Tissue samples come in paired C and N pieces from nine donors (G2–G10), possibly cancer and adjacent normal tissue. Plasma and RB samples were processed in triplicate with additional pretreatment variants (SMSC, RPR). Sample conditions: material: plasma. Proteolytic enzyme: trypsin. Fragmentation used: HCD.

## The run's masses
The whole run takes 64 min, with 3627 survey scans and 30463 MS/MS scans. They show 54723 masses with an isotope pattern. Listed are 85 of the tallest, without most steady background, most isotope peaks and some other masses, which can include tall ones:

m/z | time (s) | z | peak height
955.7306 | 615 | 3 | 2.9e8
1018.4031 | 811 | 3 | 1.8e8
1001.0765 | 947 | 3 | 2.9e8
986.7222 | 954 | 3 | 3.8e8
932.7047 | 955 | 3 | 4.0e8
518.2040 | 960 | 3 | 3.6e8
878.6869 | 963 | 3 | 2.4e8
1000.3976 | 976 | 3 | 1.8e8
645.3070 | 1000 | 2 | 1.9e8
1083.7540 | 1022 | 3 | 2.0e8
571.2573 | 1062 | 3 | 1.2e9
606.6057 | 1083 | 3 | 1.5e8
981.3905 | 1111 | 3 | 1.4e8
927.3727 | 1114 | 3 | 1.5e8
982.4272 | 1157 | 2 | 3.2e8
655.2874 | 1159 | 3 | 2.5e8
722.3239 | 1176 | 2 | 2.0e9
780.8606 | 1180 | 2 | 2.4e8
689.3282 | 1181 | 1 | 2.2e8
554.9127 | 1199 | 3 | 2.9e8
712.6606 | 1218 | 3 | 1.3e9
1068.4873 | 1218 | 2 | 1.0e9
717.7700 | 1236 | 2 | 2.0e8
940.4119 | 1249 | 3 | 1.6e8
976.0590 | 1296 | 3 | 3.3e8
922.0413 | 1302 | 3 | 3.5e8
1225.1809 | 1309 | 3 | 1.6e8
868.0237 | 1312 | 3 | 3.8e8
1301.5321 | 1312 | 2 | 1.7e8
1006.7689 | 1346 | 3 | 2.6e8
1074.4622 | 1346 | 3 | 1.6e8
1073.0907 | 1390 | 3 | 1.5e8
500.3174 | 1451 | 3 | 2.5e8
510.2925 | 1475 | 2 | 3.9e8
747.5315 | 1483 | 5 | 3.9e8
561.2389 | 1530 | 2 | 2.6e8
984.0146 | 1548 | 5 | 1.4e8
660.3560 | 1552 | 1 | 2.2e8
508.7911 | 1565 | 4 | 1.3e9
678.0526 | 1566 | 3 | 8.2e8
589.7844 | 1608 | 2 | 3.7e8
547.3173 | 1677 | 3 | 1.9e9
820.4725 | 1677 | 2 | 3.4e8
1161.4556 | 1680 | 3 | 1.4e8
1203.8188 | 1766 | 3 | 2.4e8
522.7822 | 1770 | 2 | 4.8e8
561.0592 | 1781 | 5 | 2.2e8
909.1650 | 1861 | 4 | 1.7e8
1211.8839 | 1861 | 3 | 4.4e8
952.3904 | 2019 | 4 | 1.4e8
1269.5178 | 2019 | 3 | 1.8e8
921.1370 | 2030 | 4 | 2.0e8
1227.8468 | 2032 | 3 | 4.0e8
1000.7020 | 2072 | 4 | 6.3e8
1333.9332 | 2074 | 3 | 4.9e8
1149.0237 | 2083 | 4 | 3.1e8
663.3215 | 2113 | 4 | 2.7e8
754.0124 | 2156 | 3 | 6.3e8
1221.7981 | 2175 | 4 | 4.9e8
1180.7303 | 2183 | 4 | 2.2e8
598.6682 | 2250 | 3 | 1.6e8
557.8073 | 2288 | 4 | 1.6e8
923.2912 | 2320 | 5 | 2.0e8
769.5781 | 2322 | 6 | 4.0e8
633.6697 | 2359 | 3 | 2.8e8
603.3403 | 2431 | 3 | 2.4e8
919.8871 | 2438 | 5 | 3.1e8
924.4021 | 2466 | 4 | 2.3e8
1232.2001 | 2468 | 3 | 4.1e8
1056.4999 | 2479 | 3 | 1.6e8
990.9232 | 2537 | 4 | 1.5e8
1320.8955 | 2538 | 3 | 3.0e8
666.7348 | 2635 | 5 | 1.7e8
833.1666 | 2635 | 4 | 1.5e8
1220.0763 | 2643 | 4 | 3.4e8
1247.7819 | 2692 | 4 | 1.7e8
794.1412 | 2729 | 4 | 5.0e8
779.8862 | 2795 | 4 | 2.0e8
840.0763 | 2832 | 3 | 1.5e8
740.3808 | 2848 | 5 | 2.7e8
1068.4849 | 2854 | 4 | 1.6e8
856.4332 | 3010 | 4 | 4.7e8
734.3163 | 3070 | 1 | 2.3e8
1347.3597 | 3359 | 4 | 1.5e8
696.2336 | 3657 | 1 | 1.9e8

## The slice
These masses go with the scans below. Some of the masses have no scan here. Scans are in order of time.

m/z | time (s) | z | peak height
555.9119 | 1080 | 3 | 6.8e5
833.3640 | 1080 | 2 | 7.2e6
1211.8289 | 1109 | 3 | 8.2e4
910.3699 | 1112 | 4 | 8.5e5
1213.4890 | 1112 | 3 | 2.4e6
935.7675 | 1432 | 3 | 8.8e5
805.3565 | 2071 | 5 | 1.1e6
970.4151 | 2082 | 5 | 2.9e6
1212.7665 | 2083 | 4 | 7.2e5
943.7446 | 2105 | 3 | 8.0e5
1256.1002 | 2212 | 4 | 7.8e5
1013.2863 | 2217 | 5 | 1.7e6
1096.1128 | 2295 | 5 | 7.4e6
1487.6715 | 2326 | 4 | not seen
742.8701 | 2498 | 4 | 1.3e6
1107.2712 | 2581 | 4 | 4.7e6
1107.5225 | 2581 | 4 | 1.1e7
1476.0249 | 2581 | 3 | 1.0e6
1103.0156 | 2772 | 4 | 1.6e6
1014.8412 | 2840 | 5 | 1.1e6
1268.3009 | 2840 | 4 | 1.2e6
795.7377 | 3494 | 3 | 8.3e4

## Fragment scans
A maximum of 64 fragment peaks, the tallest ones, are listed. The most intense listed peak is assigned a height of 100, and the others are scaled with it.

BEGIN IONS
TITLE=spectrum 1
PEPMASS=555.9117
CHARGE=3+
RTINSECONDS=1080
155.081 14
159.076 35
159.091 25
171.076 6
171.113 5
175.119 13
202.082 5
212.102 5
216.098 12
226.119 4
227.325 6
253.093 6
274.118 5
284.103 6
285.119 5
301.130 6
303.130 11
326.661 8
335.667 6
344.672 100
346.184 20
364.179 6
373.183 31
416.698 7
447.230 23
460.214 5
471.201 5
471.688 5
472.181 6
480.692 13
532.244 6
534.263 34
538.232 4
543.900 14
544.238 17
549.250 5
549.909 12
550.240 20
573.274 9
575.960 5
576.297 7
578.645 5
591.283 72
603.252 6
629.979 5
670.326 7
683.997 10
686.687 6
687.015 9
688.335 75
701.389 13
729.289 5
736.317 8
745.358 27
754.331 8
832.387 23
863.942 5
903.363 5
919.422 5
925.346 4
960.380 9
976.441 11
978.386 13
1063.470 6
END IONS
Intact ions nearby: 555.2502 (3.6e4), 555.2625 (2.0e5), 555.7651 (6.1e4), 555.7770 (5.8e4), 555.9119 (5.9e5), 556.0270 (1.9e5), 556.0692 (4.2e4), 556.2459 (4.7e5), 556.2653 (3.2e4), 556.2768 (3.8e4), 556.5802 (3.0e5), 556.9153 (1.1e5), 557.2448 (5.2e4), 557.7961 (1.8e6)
Identified fragments:
175.12	y(1) +R
346.18	y(3) +GN
447.23	y(4) +T
534.26	y(5) +S
591.28	y(6) +G
688.34	y(7) +P
344.67	y(7)²⁺
745.36	y(8) +G
373.18	y(8)²⁺
832.39	y(9) +S
416.70	y(9)²⁺
919.42	y(10) +S
460.21	y(10)²⁺
976.44	y(11) +G
1063.47	y(12) +S
532.24	y(12)²⁺
754.33	y(16)²⁺
159.08	b(2) +SA
216.10	b(3) +G
303.13	b(4) +S
603.25	b(6) +WN
978.39	b(11)
573.27	y(6)-H2O
670.33	y(7)-H2O
335.67	y(7)-H2O²⁺
364.18	y(8)-H2O²⁺
285.12	b(4)-H2O
471.20	b(5)-H2O
729.29	b(8)-H2O
903.36	b(10)-H2O
960.38	b(11)-H2O
549.91	prec-H2O³⁺
550.24	prec-NH3³⁺
155.08	GP internal
202.08	NS internal
212.10	GPG internal
274.12	SW internal
301.13	WN internal
159.09	Imm-W
Suggested sequence: SAGSWNSGSSGPGSTGNR (prob. 0.99)

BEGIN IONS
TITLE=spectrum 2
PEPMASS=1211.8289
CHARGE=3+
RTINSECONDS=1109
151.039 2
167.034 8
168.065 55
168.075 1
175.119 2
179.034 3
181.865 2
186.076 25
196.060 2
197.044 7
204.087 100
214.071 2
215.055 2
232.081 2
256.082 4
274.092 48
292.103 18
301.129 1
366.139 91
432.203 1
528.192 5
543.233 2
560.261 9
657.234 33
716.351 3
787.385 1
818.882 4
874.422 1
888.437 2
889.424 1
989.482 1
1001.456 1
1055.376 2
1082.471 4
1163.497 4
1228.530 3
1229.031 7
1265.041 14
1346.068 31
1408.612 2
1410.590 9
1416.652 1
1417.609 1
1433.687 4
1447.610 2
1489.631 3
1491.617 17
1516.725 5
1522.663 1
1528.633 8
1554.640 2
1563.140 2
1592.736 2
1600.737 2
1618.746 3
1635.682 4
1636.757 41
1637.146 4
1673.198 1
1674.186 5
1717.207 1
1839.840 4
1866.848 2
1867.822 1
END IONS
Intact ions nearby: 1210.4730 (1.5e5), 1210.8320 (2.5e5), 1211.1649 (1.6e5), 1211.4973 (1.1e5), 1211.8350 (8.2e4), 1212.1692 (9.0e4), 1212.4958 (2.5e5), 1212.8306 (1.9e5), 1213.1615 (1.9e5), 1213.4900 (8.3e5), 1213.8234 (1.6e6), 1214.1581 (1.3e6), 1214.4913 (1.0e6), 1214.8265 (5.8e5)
Identified fragments:
175.12	y(1) +R
560.26	y(4) +PC[Carbamidomethyl]Q
716.35	y(6) +GV
787.39	y(7) +A
888.44	y(8) +T
989.48	y(9) +T
874.42	b(10)
543.23	y(4)-NH3
168.07	ox HexNAc-2H2O
186.08	ox HexNAc-H2O
204.09	ox HexNAc
274.09	ox NeuAc-H2O
292.10	ox NeuAc
366.14	ox HexHexNAc
528.19	ox Hex2HexNAc
657.23	ox HexHexNAcNeuAc
818.88	Y1²⁺
1001.46	Y3²⁺
1082.47	Y4²⁺
1163.50	Y5²⁺
1433.69	Y0
1636.76	Y1
1839.84	Y2
Suggested sequence: GTAN[Glycan:HexNAc7Hex3NeuAc1]TTTAGVPC[Carbamidomethyl]QR picked at isotope +1 (prob. 0.90)

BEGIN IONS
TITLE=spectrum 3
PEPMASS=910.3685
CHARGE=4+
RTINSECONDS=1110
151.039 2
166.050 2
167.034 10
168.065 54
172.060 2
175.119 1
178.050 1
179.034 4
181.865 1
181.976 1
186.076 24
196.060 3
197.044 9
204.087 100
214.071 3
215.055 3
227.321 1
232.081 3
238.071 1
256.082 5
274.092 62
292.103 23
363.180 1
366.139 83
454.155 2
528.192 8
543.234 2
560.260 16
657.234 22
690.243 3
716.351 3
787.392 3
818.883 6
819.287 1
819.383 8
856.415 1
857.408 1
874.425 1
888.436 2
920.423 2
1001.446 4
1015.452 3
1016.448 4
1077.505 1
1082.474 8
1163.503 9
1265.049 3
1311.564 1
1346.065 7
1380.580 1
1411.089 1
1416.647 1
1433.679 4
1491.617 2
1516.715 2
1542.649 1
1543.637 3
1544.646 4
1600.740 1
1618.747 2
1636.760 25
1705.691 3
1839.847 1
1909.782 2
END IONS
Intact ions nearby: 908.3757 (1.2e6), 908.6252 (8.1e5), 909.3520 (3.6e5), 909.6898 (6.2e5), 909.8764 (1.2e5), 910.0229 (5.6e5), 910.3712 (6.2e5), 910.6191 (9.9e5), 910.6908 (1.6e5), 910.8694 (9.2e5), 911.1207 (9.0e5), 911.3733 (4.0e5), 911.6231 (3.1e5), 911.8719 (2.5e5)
Identified fragments:
175.12	y(1) +R
560.26	y(4) +PC[Carbamidomethyl]Q
716.35	y(6) +GV
787.39	y(7) +A
888.44	y(8) +T
874.43	b(10)
543.23	y(4)-NH3
856.42	b(10)-H2O
857.41	b(10)-NH3
168.07	ox HexNAc-2H2O
186.08	ox HexNAc-H2O
204.09	ox HexNAc
274.09	ox NeuAc-H2O
292.10	ox NeuAc
366.14	ox HexHexNAc
528.19	ox Hex2HexNAc
657.23	ox HexHexNAcNeuAc
818.88	Y1²⁺
920.42	Y2²⁺
1001.45	Y3²⁺
1082.47	Y4²⁺
1163.50	Y5²⁺
1433.68	Y0
1636.76	Y1
1839.85	Y2
819.38	Y1²⁺ 13C
Suggested sequence: GTAN[Glycan:HexNAc4Hex5NeuAc2]TTTAGVPC[Carbamidomethyl]QR (prob. 0.90)

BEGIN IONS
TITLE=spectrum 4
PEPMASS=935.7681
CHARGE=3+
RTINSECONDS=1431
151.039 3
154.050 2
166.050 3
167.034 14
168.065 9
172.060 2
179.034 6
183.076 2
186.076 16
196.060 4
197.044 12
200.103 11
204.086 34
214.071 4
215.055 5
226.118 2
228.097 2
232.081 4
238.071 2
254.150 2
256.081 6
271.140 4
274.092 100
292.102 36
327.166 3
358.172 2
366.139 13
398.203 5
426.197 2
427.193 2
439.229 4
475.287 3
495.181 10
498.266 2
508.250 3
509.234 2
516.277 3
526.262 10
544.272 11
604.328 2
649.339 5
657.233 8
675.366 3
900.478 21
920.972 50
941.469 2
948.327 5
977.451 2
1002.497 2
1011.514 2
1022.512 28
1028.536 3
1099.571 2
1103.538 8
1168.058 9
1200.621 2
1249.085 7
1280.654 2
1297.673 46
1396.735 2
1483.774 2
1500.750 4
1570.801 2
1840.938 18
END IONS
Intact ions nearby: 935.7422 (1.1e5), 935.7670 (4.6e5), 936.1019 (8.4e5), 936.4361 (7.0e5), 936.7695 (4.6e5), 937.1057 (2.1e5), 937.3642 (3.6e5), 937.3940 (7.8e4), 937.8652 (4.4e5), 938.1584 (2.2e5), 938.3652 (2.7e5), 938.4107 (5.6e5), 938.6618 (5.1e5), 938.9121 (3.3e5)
Identified fragments: none made
Suggested sequence: no confident match

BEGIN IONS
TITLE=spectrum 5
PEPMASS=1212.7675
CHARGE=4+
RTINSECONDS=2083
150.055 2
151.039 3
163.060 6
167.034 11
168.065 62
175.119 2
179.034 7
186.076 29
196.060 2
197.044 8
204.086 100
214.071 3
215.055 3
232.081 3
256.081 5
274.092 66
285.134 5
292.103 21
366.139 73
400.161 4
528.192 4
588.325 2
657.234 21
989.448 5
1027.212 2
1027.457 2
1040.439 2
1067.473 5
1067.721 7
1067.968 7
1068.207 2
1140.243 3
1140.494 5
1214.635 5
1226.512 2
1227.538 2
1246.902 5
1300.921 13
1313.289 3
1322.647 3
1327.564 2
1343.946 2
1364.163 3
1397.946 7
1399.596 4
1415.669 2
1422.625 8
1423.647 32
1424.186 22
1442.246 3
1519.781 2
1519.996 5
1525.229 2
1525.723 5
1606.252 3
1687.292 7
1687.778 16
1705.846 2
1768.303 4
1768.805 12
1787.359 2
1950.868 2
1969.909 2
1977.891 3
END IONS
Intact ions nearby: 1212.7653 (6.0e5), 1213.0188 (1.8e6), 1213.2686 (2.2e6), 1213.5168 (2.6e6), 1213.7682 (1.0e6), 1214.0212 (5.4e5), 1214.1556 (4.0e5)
Identified fragments:
175.12	y(1) +R
588.33	y(4) +HYI
285.13	b(2) +FH
400.16	b(3) +D
1040.44	b(9)
1226.51	b(10) +W
1327.56	b(11) +T
168.07	ox HexNAc-2H2O
186.08	ox HexNAc-H2O
204.09	ox HexNAc
274.09	ox NeuAc-H2O
292.10	ox NeuAc
366.14	ox HexHexNAc
528.19	ox Hex2HexNAc
657.23	ox HexHexNAcNeuAc
1525.23	Y2²⁺
1606.25	Y3²⁺
1768.30	Y5²⁺
1525.72	Y2²⁺ 13C
1768.81	Y5²⁺ 13C
Suggested sequence: FHDVSESTHWTPFLN[Glycan:HexNAc4Hex5NeuAc2]ASVHYIR (prob. 0.90)

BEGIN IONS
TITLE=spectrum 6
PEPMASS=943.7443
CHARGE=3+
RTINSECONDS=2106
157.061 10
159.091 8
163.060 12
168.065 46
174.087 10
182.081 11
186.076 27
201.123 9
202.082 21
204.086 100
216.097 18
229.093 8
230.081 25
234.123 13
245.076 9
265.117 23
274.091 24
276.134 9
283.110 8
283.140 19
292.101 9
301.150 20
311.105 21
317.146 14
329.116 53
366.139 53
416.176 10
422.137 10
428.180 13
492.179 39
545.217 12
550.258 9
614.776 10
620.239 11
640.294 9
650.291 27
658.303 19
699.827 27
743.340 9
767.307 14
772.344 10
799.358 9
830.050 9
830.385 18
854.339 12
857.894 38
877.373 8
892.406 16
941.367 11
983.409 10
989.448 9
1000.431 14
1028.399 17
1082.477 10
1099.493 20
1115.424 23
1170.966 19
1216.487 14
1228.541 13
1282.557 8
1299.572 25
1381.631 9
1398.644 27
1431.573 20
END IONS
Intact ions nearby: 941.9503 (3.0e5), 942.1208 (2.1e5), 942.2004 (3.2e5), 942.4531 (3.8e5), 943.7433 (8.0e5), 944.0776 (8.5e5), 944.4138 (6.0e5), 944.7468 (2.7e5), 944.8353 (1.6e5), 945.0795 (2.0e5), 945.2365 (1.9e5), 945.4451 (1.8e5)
Identified fragments:
182.08	y(1) +Y
329.12	y(2) +M[Oxidation]
492.18	y(3) +Y
620.24	y(4) +Q
767.31	y(5) +F
854.34	y(6) +S
941.37	y(7) +S
1028.40	y(8) +S
1115.42	y(9) +S
1216.49	y(10) +T
1431.57	y(12) +SQ
202.08	b(2) +NS
301.15	b(3) +V
416.18	b(4) +D
545.22	b(5) +E
658.30	b(6) +L
772.34	b(7) +N
1000.43	b(9) +NN
1099.49	b(10) +V
1228.54	b(11) +E
1299.57	b(12) +A
1398.64	b(13) +V
265.12	y(2)-CH4SO
311.11	y(2)-H2O
428.18	y(3)-CH4SO
877.37	y(7)-CH4SO
283.14	b(3)-H2O
640.29	b(6)-H2O
983.41	b(9)-NH3
1082.48	b(10)-NH3
1282.56	b(12)-NH3
1381.63	b(13)-NH3
174.09	a(2)
216.10	SQ internal
229.09	NN internal
245.08	DE internal
276.13	FQ internal
317.15	SQT internal
Suggested sequence: NSVDELNNNVEAVSQTSSSSFQYM[Oxidation]Y (prob. 0.99)

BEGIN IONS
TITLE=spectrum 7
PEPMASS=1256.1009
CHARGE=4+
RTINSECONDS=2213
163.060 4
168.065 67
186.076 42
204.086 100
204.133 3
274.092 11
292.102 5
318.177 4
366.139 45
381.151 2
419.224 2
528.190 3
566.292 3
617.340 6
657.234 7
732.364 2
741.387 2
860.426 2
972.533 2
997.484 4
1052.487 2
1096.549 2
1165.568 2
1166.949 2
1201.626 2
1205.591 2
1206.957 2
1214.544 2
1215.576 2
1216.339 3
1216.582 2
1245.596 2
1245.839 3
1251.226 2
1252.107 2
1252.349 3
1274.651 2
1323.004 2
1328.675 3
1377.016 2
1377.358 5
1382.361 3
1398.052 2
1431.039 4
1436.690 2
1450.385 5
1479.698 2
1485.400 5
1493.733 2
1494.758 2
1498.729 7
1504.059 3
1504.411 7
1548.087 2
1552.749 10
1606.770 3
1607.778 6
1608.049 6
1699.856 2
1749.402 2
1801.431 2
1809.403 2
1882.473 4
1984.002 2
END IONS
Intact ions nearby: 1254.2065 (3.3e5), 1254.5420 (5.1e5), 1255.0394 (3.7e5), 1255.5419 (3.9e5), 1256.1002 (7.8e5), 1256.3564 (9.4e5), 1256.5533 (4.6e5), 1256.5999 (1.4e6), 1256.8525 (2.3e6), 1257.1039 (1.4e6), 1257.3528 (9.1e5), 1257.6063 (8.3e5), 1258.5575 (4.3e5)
Identified fragments:
204.13	y(2) +GK
318.18	y(3) +N
617.34	y(5) +WL
732.36	y(6) +D
860.43	y(7) +Q
997.48	y(8) +H
1096.55	y(9) +V
741.39	b(6)
168.07	ox HexNAc-2H2O
186.08	ox HexNAc-H2O
204.09	ox HexNAc
366.14	ox HexHexNAc
528.19	ox Hex2HexNAc
1323.00	Y2+Fuc³⁺
1382.36	Y4³⁺
1882.47	Y1+Fuc²⁺
1984.00	Y2+Fuc²⁺
381.15	HQD internal
Suggested sequence: TKPREEQFNSTFRVVSVLTVVHQDWLNGK plus an N-glycan near 1607 Da; its composition is open (prob. 0.90)

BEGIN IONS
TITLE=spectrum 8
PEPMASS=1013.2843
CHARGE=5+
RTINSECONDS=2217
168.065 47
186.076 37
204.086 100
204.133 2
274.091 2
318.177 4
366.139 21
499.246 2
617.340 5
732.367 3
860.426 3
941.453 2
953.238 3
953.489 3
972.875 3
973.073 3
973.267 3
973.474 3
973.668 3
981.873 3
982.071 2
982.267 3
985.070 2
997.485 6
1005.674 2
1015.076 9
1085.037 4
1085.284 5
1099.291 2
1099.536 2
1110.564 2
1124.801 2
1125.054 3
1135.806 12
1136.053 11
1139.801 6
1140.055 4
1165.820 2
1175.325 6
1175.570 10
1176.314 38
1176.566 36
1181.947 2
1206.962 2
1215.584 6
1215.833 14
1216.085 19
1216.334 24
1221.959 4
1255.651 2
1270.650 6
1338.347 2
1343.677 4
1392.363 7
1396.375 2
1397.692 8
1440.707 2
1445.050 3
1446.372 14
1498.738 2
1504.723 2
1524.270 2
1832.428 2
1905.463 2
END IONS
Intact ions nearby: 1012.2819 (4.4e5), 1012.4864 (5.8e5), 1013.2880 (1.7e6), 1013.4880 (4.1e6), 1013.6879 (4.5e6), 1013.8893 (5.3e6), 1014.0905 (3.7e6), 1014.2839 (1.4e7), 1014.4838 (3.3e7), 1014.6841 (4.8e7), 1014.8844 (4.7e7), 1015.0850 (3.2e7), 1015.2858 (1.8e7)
Identified fragments: none made
Suggested sequence: no peptide assigned

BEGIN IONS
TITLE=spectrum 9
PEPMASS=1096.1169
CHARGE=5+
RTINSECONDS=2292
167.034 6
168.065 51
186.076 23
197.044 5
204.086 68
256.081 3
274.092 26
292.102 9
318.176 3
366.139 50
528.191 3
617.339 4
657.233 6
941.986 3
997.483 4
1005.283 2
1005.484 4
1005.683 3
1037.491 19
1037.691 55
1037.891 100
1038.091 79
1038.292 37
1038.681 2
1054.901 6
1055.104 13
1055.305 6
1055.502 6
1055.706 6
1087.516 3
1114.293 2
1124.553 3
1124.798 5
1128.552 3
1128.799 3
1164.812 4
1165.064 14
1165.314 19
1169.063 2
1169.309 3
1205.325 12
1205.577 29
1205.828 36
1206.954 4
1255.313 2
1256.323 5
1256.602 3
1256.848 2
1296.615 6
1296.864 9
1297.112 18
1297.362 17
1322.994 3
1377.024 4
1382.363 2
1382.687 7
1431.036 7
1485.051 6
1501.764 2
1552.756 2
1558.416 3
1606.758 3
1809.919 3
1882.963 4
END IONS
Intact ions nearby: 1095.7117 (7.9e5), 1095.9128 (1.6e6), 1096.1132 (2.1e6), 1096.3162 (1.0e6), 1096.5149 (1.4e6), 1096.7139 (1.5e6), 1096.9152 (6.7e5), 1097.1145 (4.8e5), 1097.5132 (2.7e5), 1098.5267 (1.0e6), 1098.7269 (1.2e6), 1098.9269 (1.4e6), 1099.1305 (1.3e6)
Identified fragments: none made
Suggested sequence: unidentified

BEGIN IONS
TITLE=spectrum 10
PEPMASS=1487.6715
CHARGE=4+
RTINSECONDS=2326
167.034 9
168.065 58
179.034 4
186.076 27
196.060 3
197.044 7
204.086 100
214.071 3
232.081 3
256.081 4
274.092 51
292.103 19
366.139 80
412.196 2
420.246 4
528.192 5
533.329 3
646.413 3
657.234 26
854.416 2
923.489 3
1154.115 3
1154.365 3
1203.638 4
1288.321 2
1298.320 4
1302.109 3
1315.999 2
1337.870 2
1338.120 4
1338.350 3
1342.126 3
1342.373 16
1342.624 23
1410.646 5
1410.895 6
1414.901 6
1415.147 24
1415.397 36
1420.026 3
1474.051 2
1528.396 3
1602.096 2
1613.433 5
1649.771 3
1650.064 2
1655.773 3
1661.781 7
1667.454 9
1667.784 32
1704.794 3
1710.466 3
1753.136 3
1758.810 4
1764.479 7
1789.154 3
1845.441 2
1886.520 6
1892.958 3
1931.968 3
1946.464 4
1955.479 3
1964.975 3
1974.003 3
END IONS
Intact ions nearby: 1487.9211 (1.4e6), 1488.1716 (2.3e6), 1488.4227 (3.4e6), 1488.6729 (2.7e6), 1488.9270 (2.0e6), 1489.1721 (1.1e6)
Identified fragments: none made
Suggested sequence: no peptide assigned

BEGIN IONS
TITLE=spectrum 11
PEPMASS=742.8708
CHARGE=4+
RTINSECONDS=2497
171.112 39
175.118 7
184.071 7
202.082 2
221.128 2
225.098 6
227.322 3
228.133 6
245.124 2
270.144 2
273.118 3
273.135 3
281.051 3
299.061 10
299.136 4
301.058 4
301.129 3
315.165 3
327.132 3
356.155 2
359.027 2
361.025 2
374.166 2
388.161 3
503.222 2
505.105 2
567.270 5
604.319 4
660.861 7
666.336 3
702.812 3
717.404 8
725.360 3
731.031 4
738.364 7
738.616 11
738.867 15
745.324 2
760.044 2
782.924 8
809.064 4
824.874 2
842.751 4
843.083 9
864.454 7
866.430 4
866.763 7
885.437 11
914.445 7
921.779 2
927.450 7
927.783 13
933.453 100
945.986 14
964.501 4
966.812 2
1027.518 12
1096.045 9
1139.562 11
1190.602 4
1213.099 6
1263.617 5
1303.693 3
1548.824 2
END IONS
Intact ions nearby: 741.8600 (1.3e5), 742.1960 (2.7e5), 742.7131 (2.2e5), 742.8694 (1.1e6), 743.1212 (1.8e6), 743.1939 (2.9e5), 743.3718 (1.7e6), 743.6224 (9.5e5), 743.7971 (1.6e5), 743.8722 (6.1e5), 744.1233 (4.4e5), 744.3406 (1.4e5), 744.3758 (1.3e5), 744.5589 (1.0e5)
Identified fragments:
175.12	y(1) +R
567.27	y(4) +FMN
666.34	y(5) +V
964.50	y(8) +GQI
604.32	y(10)²⁺ +SR
660.86	y(11)²⁺ +L
717.40	y(12)²⁺ +I
782.92	y(13)²⁺ +M
864.45	y(14)²⁺ +Y
945.99	y(15)²⁺ +Y
1027.52	y(16)²⁺ +Y
1096.05	y(17)²⁺ +H
731.03	y(17)³⁺
1139.56	y(18)²⁺ +S
760.04	y(18)³⁺
1213.10	y(19)²⁺ +F
809.06	y(19)³⁺
1263.62	y(20)²⁺ +T
842.75	y(20)³⁺
866.43	y(21)³⁺ +A
885.44	y(22)³⁺ +G
914.45	y(23)³⁺ +S
933.45	y(24)³⁺ +G
171.11	b(2) +AV
228.13	b(3) +G
315.17	b(4) +S
702.81	b(13)²⁺
824.87	b(15)²⁺ +MI
1190.60	y(10)-NH3
1303.69	y(11)-NH3
738.36	prec-H2O⁴⁺
738.62	prec-NH3⁴⁺
184.07	GSG-H2O internal
202.08	GSG internal
225.10	SH internal
273.12	GSGA internal
273.14	HY-CO internal
299.14	YY-CO internal
301.13	HY internal
327.13	YY internal
388.16	SHY internal
738.87	prec-NH3⁴⁺ 13C
843.08	y(20)³⁺ 13C
866.76	y(21)³⁺ 13C
Suggested sequence: AVGSGATFSHYYYMILSRGQIVFMNR (prob. 0.99)

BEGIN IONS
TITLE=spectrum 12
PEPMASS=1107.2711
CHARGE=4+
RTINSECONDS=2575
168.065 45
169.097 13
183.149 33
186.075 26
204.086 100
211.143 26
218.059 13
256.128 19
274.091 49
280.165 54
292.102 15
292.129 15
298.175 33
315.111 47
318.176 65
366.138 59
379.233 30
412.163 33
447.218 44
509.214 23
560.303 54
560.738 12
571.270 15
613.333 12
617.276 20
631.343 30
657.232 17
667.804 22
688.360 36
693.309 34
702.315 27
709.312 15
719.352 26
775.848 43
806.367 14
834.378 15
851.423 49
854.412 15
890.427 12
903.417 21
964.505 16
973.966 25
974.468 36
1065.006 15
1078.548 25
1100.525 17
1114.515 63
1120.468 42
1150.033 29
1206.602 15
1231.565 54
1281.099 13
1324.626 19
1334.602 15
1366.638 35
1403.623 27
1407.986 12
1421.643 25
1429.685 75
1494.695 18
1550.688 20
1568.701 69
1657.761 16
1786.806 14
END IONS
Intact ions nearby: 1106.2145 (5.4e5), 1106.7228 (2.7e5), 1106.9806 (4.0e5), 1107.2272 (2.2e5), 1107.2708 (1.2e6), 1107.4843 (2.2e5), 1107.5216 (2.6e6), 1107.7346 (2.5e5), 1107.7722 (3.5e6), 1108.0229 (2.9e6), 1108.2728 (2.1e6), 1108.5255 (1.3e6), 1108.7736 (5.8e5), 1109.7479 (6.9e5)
Identified fragments:
318.18	y(3) +GNK
447.22	y(4) +E
560.30	y(5) +L
688.36	y(6) +Q
851.42	y(7) +Y
964.51	y(8) +L
1078.55	y(9) +N
1206.60	y(10) +Q
1366.64	y(11) +C[Carbamidomethyl]
1494.70	y(12) +Q
1657.76	y(13) +Y
1786.81	y(14) +E
1114.52	y(19)²⁺
1150.03	y(20)²⁺ +A
1231.57	y(21)²⁺ +Y
1281.10	y(22)²⁺ +V
1324.63	y(23)²⁺ +S
1429.69	y(25)²⁺ +PL
218.06	b(2) +C[Carbamidomethyl]G
315.11	b(3) +P
412.16	b(4) +P
509.21	b(5) +P
719.35	b(7) +PI
834.38	b(8) +D
1120.47	b(11) +NGD
1334.60	b(13) +IT
1421.64	b(14) +S
1568.70	b(15) +F
1403.62	b(14)-H2O
1550.69	b(15)-H2O
169.10	AP internal
183.15	PI-CO internal
211.14	PI internal
256.13	PAS internal
280.17	PLS-H2O internal
292.13	YQ internal
298.18	PLS internal
571.27	PASSVE internal
631.34	PLSVYA internal
Suggested sequence: C[Carbamidomethyl]GPPPPIDNGDITSFPLSVYAPASSVEYQC[Carbamidomethyl]QNLYQLEGNK (prob. 0.99)

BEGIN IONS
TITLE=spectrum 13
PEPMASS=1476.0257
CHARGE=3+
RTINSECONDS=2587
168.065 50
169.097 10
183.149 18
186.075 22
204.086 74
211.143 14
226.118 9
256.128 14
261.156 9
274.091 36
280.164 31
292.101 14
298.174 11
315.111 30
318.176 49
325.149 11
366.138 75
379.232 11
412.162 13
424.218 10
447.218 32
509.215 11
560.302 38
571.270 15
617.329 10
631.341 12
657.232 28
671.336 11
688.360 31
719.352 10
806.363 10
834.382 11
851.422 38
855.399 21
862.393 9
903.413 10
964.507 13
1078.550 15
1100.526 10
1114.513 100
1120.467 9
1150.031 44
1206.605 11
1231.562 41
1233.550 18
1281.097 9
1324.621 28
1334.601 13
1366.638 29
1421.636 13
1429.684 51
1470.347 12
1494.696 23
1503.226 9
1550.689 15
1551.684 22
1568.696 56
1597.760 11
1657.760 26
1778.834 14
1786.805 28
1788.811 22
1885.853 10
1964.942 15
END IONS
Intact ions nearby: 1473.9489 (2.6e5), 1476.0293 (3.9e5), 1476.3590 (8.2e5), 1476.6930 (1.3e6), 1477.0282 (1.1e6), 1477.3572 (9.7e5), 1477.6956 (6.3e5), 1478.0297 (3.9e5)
The same neutral mass as scan 12, at another charge and at about the same time. Shared peaks include that scan's y(13), y(14), y(19)²⁺, y(20)²⁺, y(21)²⁺, y(22)²⁺, y(23)²⁺ and y(25)²⁺.
Identified fragments:
261.16	y(2) +NK
318.18	y(3) +G
447.22	y(4) +E
560.30	y(5) +L
688.36	y(6) +Q
851.42	y(7) +Y
964.51	y(8) +L
1078.55	y(9) +N
1206.61	y(10) +Q
1366.64	y(11) +C[Carbamidomethyl]
1494.70	y(12) +Q
1657.76	y(13) +Y
1786.81	y(14) +E
1885.85	y(15) +V
1114.51	y(19)²⁺
1150.03	y(20)²⁺ +A
1231.56	y(21)²⁺ +Y
1281.10	y(22)²⁺ +V
1324.62	y(23)²⁺ +S
1429.68	y(25)²⁺ +PL
1503.23	y(26)²⁺ +F
315.11	b(3) +C[Carbamidomethyl]GP
412.16	b(4) +P
509.22	b(5) +P
719.35	b(7) +PI
834.38	b(8) +D
1120.47	b(11) +NGD
1233.55	b(12) +I
1334.60	b(13) +T
1421.64	b(14) +S
1568.70	b(15) +F
1778.83	b(17) +PL
1964.94	b(19) +SV
671.34	y(6)-NH3
1550.69	b(15)-H2O
1551.68	b(15)-NH3
1470.35	prec-NH3³⁺
169.10	AP internal
183.15	PI-CO internal
211.14	PI internal
256.13	PAS internal
280.16	PLS-H2O internal
298.17	PLS internal
571.27	PASSVE internal
617.33	PPPPID internal
631.34	PLSVYA internal
Suggested sequence: C[Carbamidomethyl]GPPPPIDNGDITSFPLSVYAPASSVEYQC[Carbamidomethyl]QNLYQLEGNK (prob. 0.99)

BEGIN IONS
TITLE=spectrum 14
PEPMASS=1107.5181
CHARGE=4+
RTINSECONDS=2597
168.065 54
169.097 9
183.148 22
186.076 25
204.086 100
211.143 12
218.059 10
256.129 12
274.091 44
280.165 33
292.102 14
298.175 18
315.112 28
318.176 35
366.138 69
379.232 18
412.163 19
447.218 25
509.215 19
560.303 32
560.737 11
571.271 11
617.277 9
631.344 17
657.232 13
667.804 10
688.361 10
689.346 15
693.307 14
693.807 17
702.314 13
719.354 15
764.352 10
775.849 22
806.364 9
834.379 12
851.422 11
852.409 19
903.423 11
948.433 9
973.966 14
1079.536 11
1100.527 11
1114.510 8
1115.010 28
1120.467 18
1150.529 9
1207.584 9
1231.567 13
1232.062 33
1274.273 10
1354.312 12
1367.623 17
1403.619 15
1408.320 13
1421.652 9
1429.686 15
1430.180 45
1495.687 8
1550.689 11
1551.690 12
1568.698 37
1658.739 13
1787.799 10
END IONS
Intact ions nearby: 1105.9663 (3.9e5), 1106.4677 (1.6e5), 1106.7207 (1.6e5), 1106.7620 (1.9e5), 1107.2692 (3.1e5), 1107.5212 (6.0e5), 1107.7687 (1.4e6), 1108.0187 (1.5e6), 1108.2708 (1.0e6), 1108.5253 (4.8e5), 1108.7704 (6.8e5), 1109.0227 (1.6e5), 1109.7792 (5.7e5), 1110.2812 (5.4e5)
Compared with scan 12, the neutral mass is about 0.99 Da heavier. Recurring here: scan 12's b(11), b(14), b(15), y(3), y(4), y(5), y(6) and y(7). Moved by the same mass: scan 12's y(9) to 1079.54, y(10) to 1207.58, y(11) to 1367.62, y(12) to 1495.69, y(13) to 1658.74.
Identified fragments:
318.18	y(3) +GNK
447.22	y(4) +E
560.30	y(5) +L
688.36	y(6) +Q
851.42	y(7) +Y
1079.54	y(9) +N[Deamidated]L
1207.58	y(10) +Q
1367.62	y(11) +C[Carbamidomethyl]
1495.69	y(12) +Q
1658.74	y(13) +Y
1787.80	y(14) +E
1115.01	y(19)²⁺
1150.53	y(20)²⁺ +A
1232.06	y(21)²⁺ +Y
1430.18	y(25)²⁺
218.06	b(2) +C[Carbamidomethyl]G
315.11	b(3) +P
412.16	b(4) +P
509.22	b(5) +P
719.35	b(7) +PI
834.38	b(8) +D
948.43	b(9) +N
1120.47	b(11) +GD
1421.65	b(14) +ITS
1568.70	b(15) +F
1403.62	b(14)-H2O
1550.69	b(15)-H2O
1551.69	b(15)-NH3
169.10	AP internal
183.15	PI-CO internal
211.14	PI internal
256.13	PAS internal
280.17	PLS-H2O internal
298.18	PLS internal
571.27	PASSVE internal
631.34	PLSVYA internal
Suggested sequence: C[Carbamidomethyl]GPPPPIDNGDITSFPLSVYAPASSVEYQC[Carbamidomethyl]QN[Deamidated]LYQLEGNK (prob. 0.65) / C[Carbamidomethyl]GPPPPIDNGDITSFPLSVYAPASSVEYQC[Carbamidomethyl]QNLYQ[Deamidated]LEGNK (prob. 0.30)
Same sequence; the site is what is uncertain.

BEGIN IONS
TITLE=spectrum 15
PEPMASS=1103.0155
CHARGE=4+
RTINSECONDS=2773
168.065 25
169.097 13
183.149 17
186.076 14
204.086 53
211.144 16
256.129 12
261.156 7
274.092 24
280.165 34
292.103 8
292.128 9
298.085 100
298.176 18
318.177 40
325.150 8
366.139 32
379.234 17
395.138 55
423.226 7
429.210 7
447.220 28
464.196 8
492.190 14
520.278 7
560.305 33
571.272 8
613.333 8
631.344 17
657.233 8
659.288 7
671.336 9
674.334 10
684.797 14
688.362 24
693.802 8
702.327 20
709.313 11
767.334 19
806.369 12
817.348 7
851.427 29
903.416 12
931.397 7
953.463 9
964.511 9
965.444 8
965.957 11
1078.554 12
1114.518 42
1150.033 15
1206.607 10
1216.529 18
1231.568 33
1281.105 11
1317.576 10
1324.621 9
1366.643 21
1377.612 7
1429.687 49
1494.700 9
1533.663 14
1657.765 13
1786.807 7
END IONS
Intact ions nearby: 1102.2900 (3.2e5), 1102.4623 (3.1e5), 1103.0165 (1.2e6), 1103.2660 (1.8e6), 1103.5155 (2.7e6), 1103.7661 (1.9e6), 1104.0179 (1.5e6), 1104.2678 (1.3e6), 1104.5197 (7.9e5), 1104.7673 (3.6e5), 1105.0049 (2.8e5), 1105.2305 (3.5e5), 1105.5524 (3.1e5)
Relative to scan 13, the neutral mass is about 17.02 Da lighter. The peaks in common include that scan's y(13), y(14), y(19)²⁺, y(20)²⁺, y(21)²⁺, y(22)²⁺, y(23)²⁺ and y(25)²⁺. Shifted by that mass: scan 13's b(3) to 298.09, b(4) to 395.14, b(5) to 492.19, b(7) to 702.33, b(8) to 817.35.
Identified fragments:
261.16	y(2) +NK
318.18	y(3) +G
447.22	y(4) +E
560.31	y(5) +L
688.36	y(6) +Q
851.43	y(7) +Y
964.51	y(8) +L
1078.55	y(9) +N
1206.61	y(10) +Q
1366.64	y(11) +C[Carbamidomethyl]
1494.70	y(12) +Q
1657.77	y(13) +Y
1786.81	y(14) +E
1114.52	y(19)²⁺
1150.03	y(20)²⁺ +A
1231.57	y(21)²⁺ +Y
1281.11	y(22)²⁺ +V
1324.62	y(23)²⁺ +S
1429.69	y(25)²⁺ +PL
298.09	b(3) +C[Pyro-carbamidomethyl]GP
395.14	b(4) +P
492.19	b(5) +P
702.33	b(7) +PI
817.35	b(8) +D
931.40	b(9) +N
1216.53	b(12) +GDI
1317.58	b(13) +T
429.21	y(4)-H2O
671.34	y(6)-NH3
1533.66	b(15)-H2O
464.20	a(5)
674.33	a(7)
169.10	AP internal
183.15	PI-CO internal
211.14	PI internal
256.13	PAS internal
280.17	PLS-H2O internal
292.13	YQ internal
298.18	PLS internal
423.23	PPID internal
520.28	PPPID internal
571.27	PASSVE internal
631.34	PLSVYA internal
Suggested sequence: C[Pyro-carbamidomethyl]GPPPPIDNGDITSFPLSVYAPASSVEYQC[Carbamidomethyl]QNLYQLEGNK (prob. 0.70)

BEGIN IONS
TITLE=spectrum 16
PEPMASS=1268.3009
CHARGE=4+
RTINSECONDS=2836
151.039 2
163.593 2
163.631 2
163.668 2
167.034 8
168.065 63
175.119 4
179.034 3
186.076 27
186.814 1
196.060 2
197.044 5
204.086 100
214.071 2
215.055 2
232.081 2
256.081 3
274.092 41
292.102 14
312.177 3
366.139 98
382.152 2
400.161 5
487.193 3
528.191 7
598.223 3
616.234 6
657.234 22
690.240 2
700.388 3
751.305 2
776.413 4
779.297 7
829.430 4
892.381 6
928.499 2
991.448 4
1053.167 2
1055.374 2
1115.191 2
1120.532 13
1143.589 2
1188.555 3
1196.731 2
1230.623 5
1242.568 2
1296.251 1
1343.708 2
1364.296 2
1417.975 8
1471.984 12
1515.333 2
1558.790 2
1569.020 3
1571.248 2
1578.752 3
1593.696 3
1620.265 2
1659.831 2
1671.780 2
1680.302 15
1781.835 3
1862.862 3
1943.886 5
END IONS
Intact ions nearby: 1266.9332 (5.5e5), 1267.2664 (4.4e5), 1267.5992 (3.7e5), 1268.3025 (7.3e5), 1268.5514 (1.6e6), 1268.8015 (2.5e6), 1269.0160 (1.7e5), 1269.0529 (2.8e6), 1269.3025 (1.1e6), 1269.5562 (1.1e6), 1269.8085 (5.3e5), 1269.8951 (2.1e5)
Identified fragments:
175.12	y(1) +R
312.18	y(2) +H
700.39	y(5) +QFL
829.43	y(6) +E
928.50	y(7) +V
1143.59	y(9) +SQ
1230.62	y(10) +S
1343.71	y(11) +L
1558.79	y(13) +SQ
1659.83	y(14) +T
400.16	b(3) +DFH
487.19	b(4) +S
616.23	b(5) +E
779.30	b(6) +Y
892.38	b(7) +I
991.45	b(8) +V
382.15	b(3)-H2O
598.22	b(5)-H2O
751.31	a(6)
168.07	ox HexNAc-2H2O
186.08	ox HexNAc-H2O
204.09	ox HexNAc
274.09	ox NeuAc-H2O
292.10	ox NeuAc
366.14	ox HexHexNAc
528.19	ox Hex2HexNAc
657.23	ox HexHexNAcNeuAc
1120.53	Y1³⁺
1296.25	Y4³⁺
1578.75	Y0²⁺
1680.30	Y1²⁺
1781.84	Y2²⁺
1862.86	Y3²⁺
1943.89	Y4²⁺
Suggested sequence: DFHSEYIVSASN[Glycan:HexNAc4Hex5NeuAc1]FTSQLSSQVEQFLHR (prob. 0.90)

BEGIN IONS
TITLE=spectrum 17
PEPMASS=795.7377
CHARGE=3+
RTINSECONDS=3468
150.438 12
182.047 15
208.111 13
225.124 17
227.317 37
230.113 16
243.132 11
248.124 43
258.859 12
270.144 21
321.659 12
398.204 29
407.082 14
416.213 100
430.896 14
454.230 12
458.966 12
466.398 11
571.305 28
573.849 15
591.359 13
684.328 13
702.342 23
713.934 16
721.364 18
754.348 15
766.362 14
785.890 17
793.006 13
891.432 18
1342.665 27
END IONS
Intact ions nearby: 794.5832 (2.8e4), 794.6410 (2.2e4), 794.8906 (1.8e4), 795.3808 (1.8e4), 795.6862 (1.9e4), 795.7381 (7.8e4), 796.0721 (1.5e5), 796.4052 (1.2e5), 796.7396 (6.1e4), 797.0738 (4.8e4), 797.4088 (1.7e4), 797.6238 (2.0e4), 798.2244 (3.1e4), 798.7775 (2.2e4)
Identified fragments:
248.12	y(2) +TQ
416.21	y(4) +PA
702.34	y(7) +GTQ
230.11	b(3) +AGT
571.31	b(6) +ELV
1342.67	b(12)
398.20	y(4)-H2O
684.33	y(7)-H2O
454.23	b(5)-H2O
225.12	EL-H2O internal
243.13	EL internal
270.14	PAT internal
Suggested sequence: AGTELVNFLSYFVELGTQPATQ (prob. 0.90)

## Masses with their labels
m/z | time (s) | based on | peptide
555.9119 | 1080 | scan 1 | SAGSWNSGSSGPGSTGNR
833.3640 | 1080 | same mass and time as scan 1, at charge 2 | SAGSWNSGSSGPGSTGNR
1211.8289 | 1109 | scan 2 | GTAN[Glycan:HexNAc7Hex3NeuAc1]TTTAGVPC[Carbamidomethyl]QR picked at isotope +1
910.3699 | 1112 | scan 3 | GTAN[Glycan:HexNAc4Hex5NeuAc2]TTTAGVPC[Carbamidomethyl]QR
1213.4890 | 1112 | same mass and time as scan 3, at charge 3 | GTAN[Glycan:HexNAc4Hex5NeuAc2]TTTAGVPC[Carbamidomethyl]QR
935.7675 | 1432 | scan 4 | unknown
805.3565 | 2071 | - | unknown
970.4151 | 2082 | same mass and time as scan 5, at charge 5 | FHDVSESTHWTPFLN[Glycan:HexNAc4Hex5NeuAc2]ASVHYIR
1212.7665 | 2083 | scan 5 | FHDVSESTHWTPFLN[Glycan:HexNAc4Hex5NeuAc2]ASVHYIR
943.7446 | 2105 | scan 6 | NSVDELNNNVEAVSQTSSSSFQYM[Oxidation]Y
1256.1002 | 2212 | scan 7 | TKPREEQFNSTFRVVSVLTVVHQDWLNGK carrying about 1607 Da of N-glycan of unsettled composition
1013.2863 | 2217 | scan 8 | unknown
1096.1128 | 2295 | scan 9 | unknown
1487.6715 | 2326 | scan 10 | unknown
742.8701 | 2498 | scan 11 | AVGSGATFSHYYYMILSRGQIVFMNR
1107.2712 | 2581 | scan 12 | C[Carbamidomethyl]GPPPPIDNGDITSFPLSVYAPASSVEYQC[Carbamidomethyl]QNLYQLEGNK
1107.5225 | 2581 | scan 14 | C[Carbamidomethyl]GPPPPIDNGDITSFPLSVYAPASSVEYQC[Carbamidomethyl]QN[Deamidated]LYQLEGNK (site uncertain)
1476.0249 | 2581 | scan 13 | C[Carbamidomethyl]GPPPPIDNGDITSFPLSVYAPASSVEYQC[Carbamidomethyl]QNLYQLEGNK
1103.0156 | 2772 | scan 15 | C[Pyro-carbamidomethyl]GPPPPIDNGDITSFPLSVYAPASSVEYQC[Carbamidomethyl]QNLYQLEGNK (uncertain)
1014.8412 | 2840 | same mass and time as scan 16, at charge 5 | DFHSEYIVSASN[Glycan:HexNAc4Hex5NeuAc1]FTSQLSSQVEQFLHR
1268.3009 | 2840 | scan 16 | DFHSEYIVSASN[Glycan:HexNAc4Hex5NeuAc1]FTSQLSSQVEQFLHR
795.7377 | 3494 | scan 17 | AGTELVNFLSYFVELGTQPATQ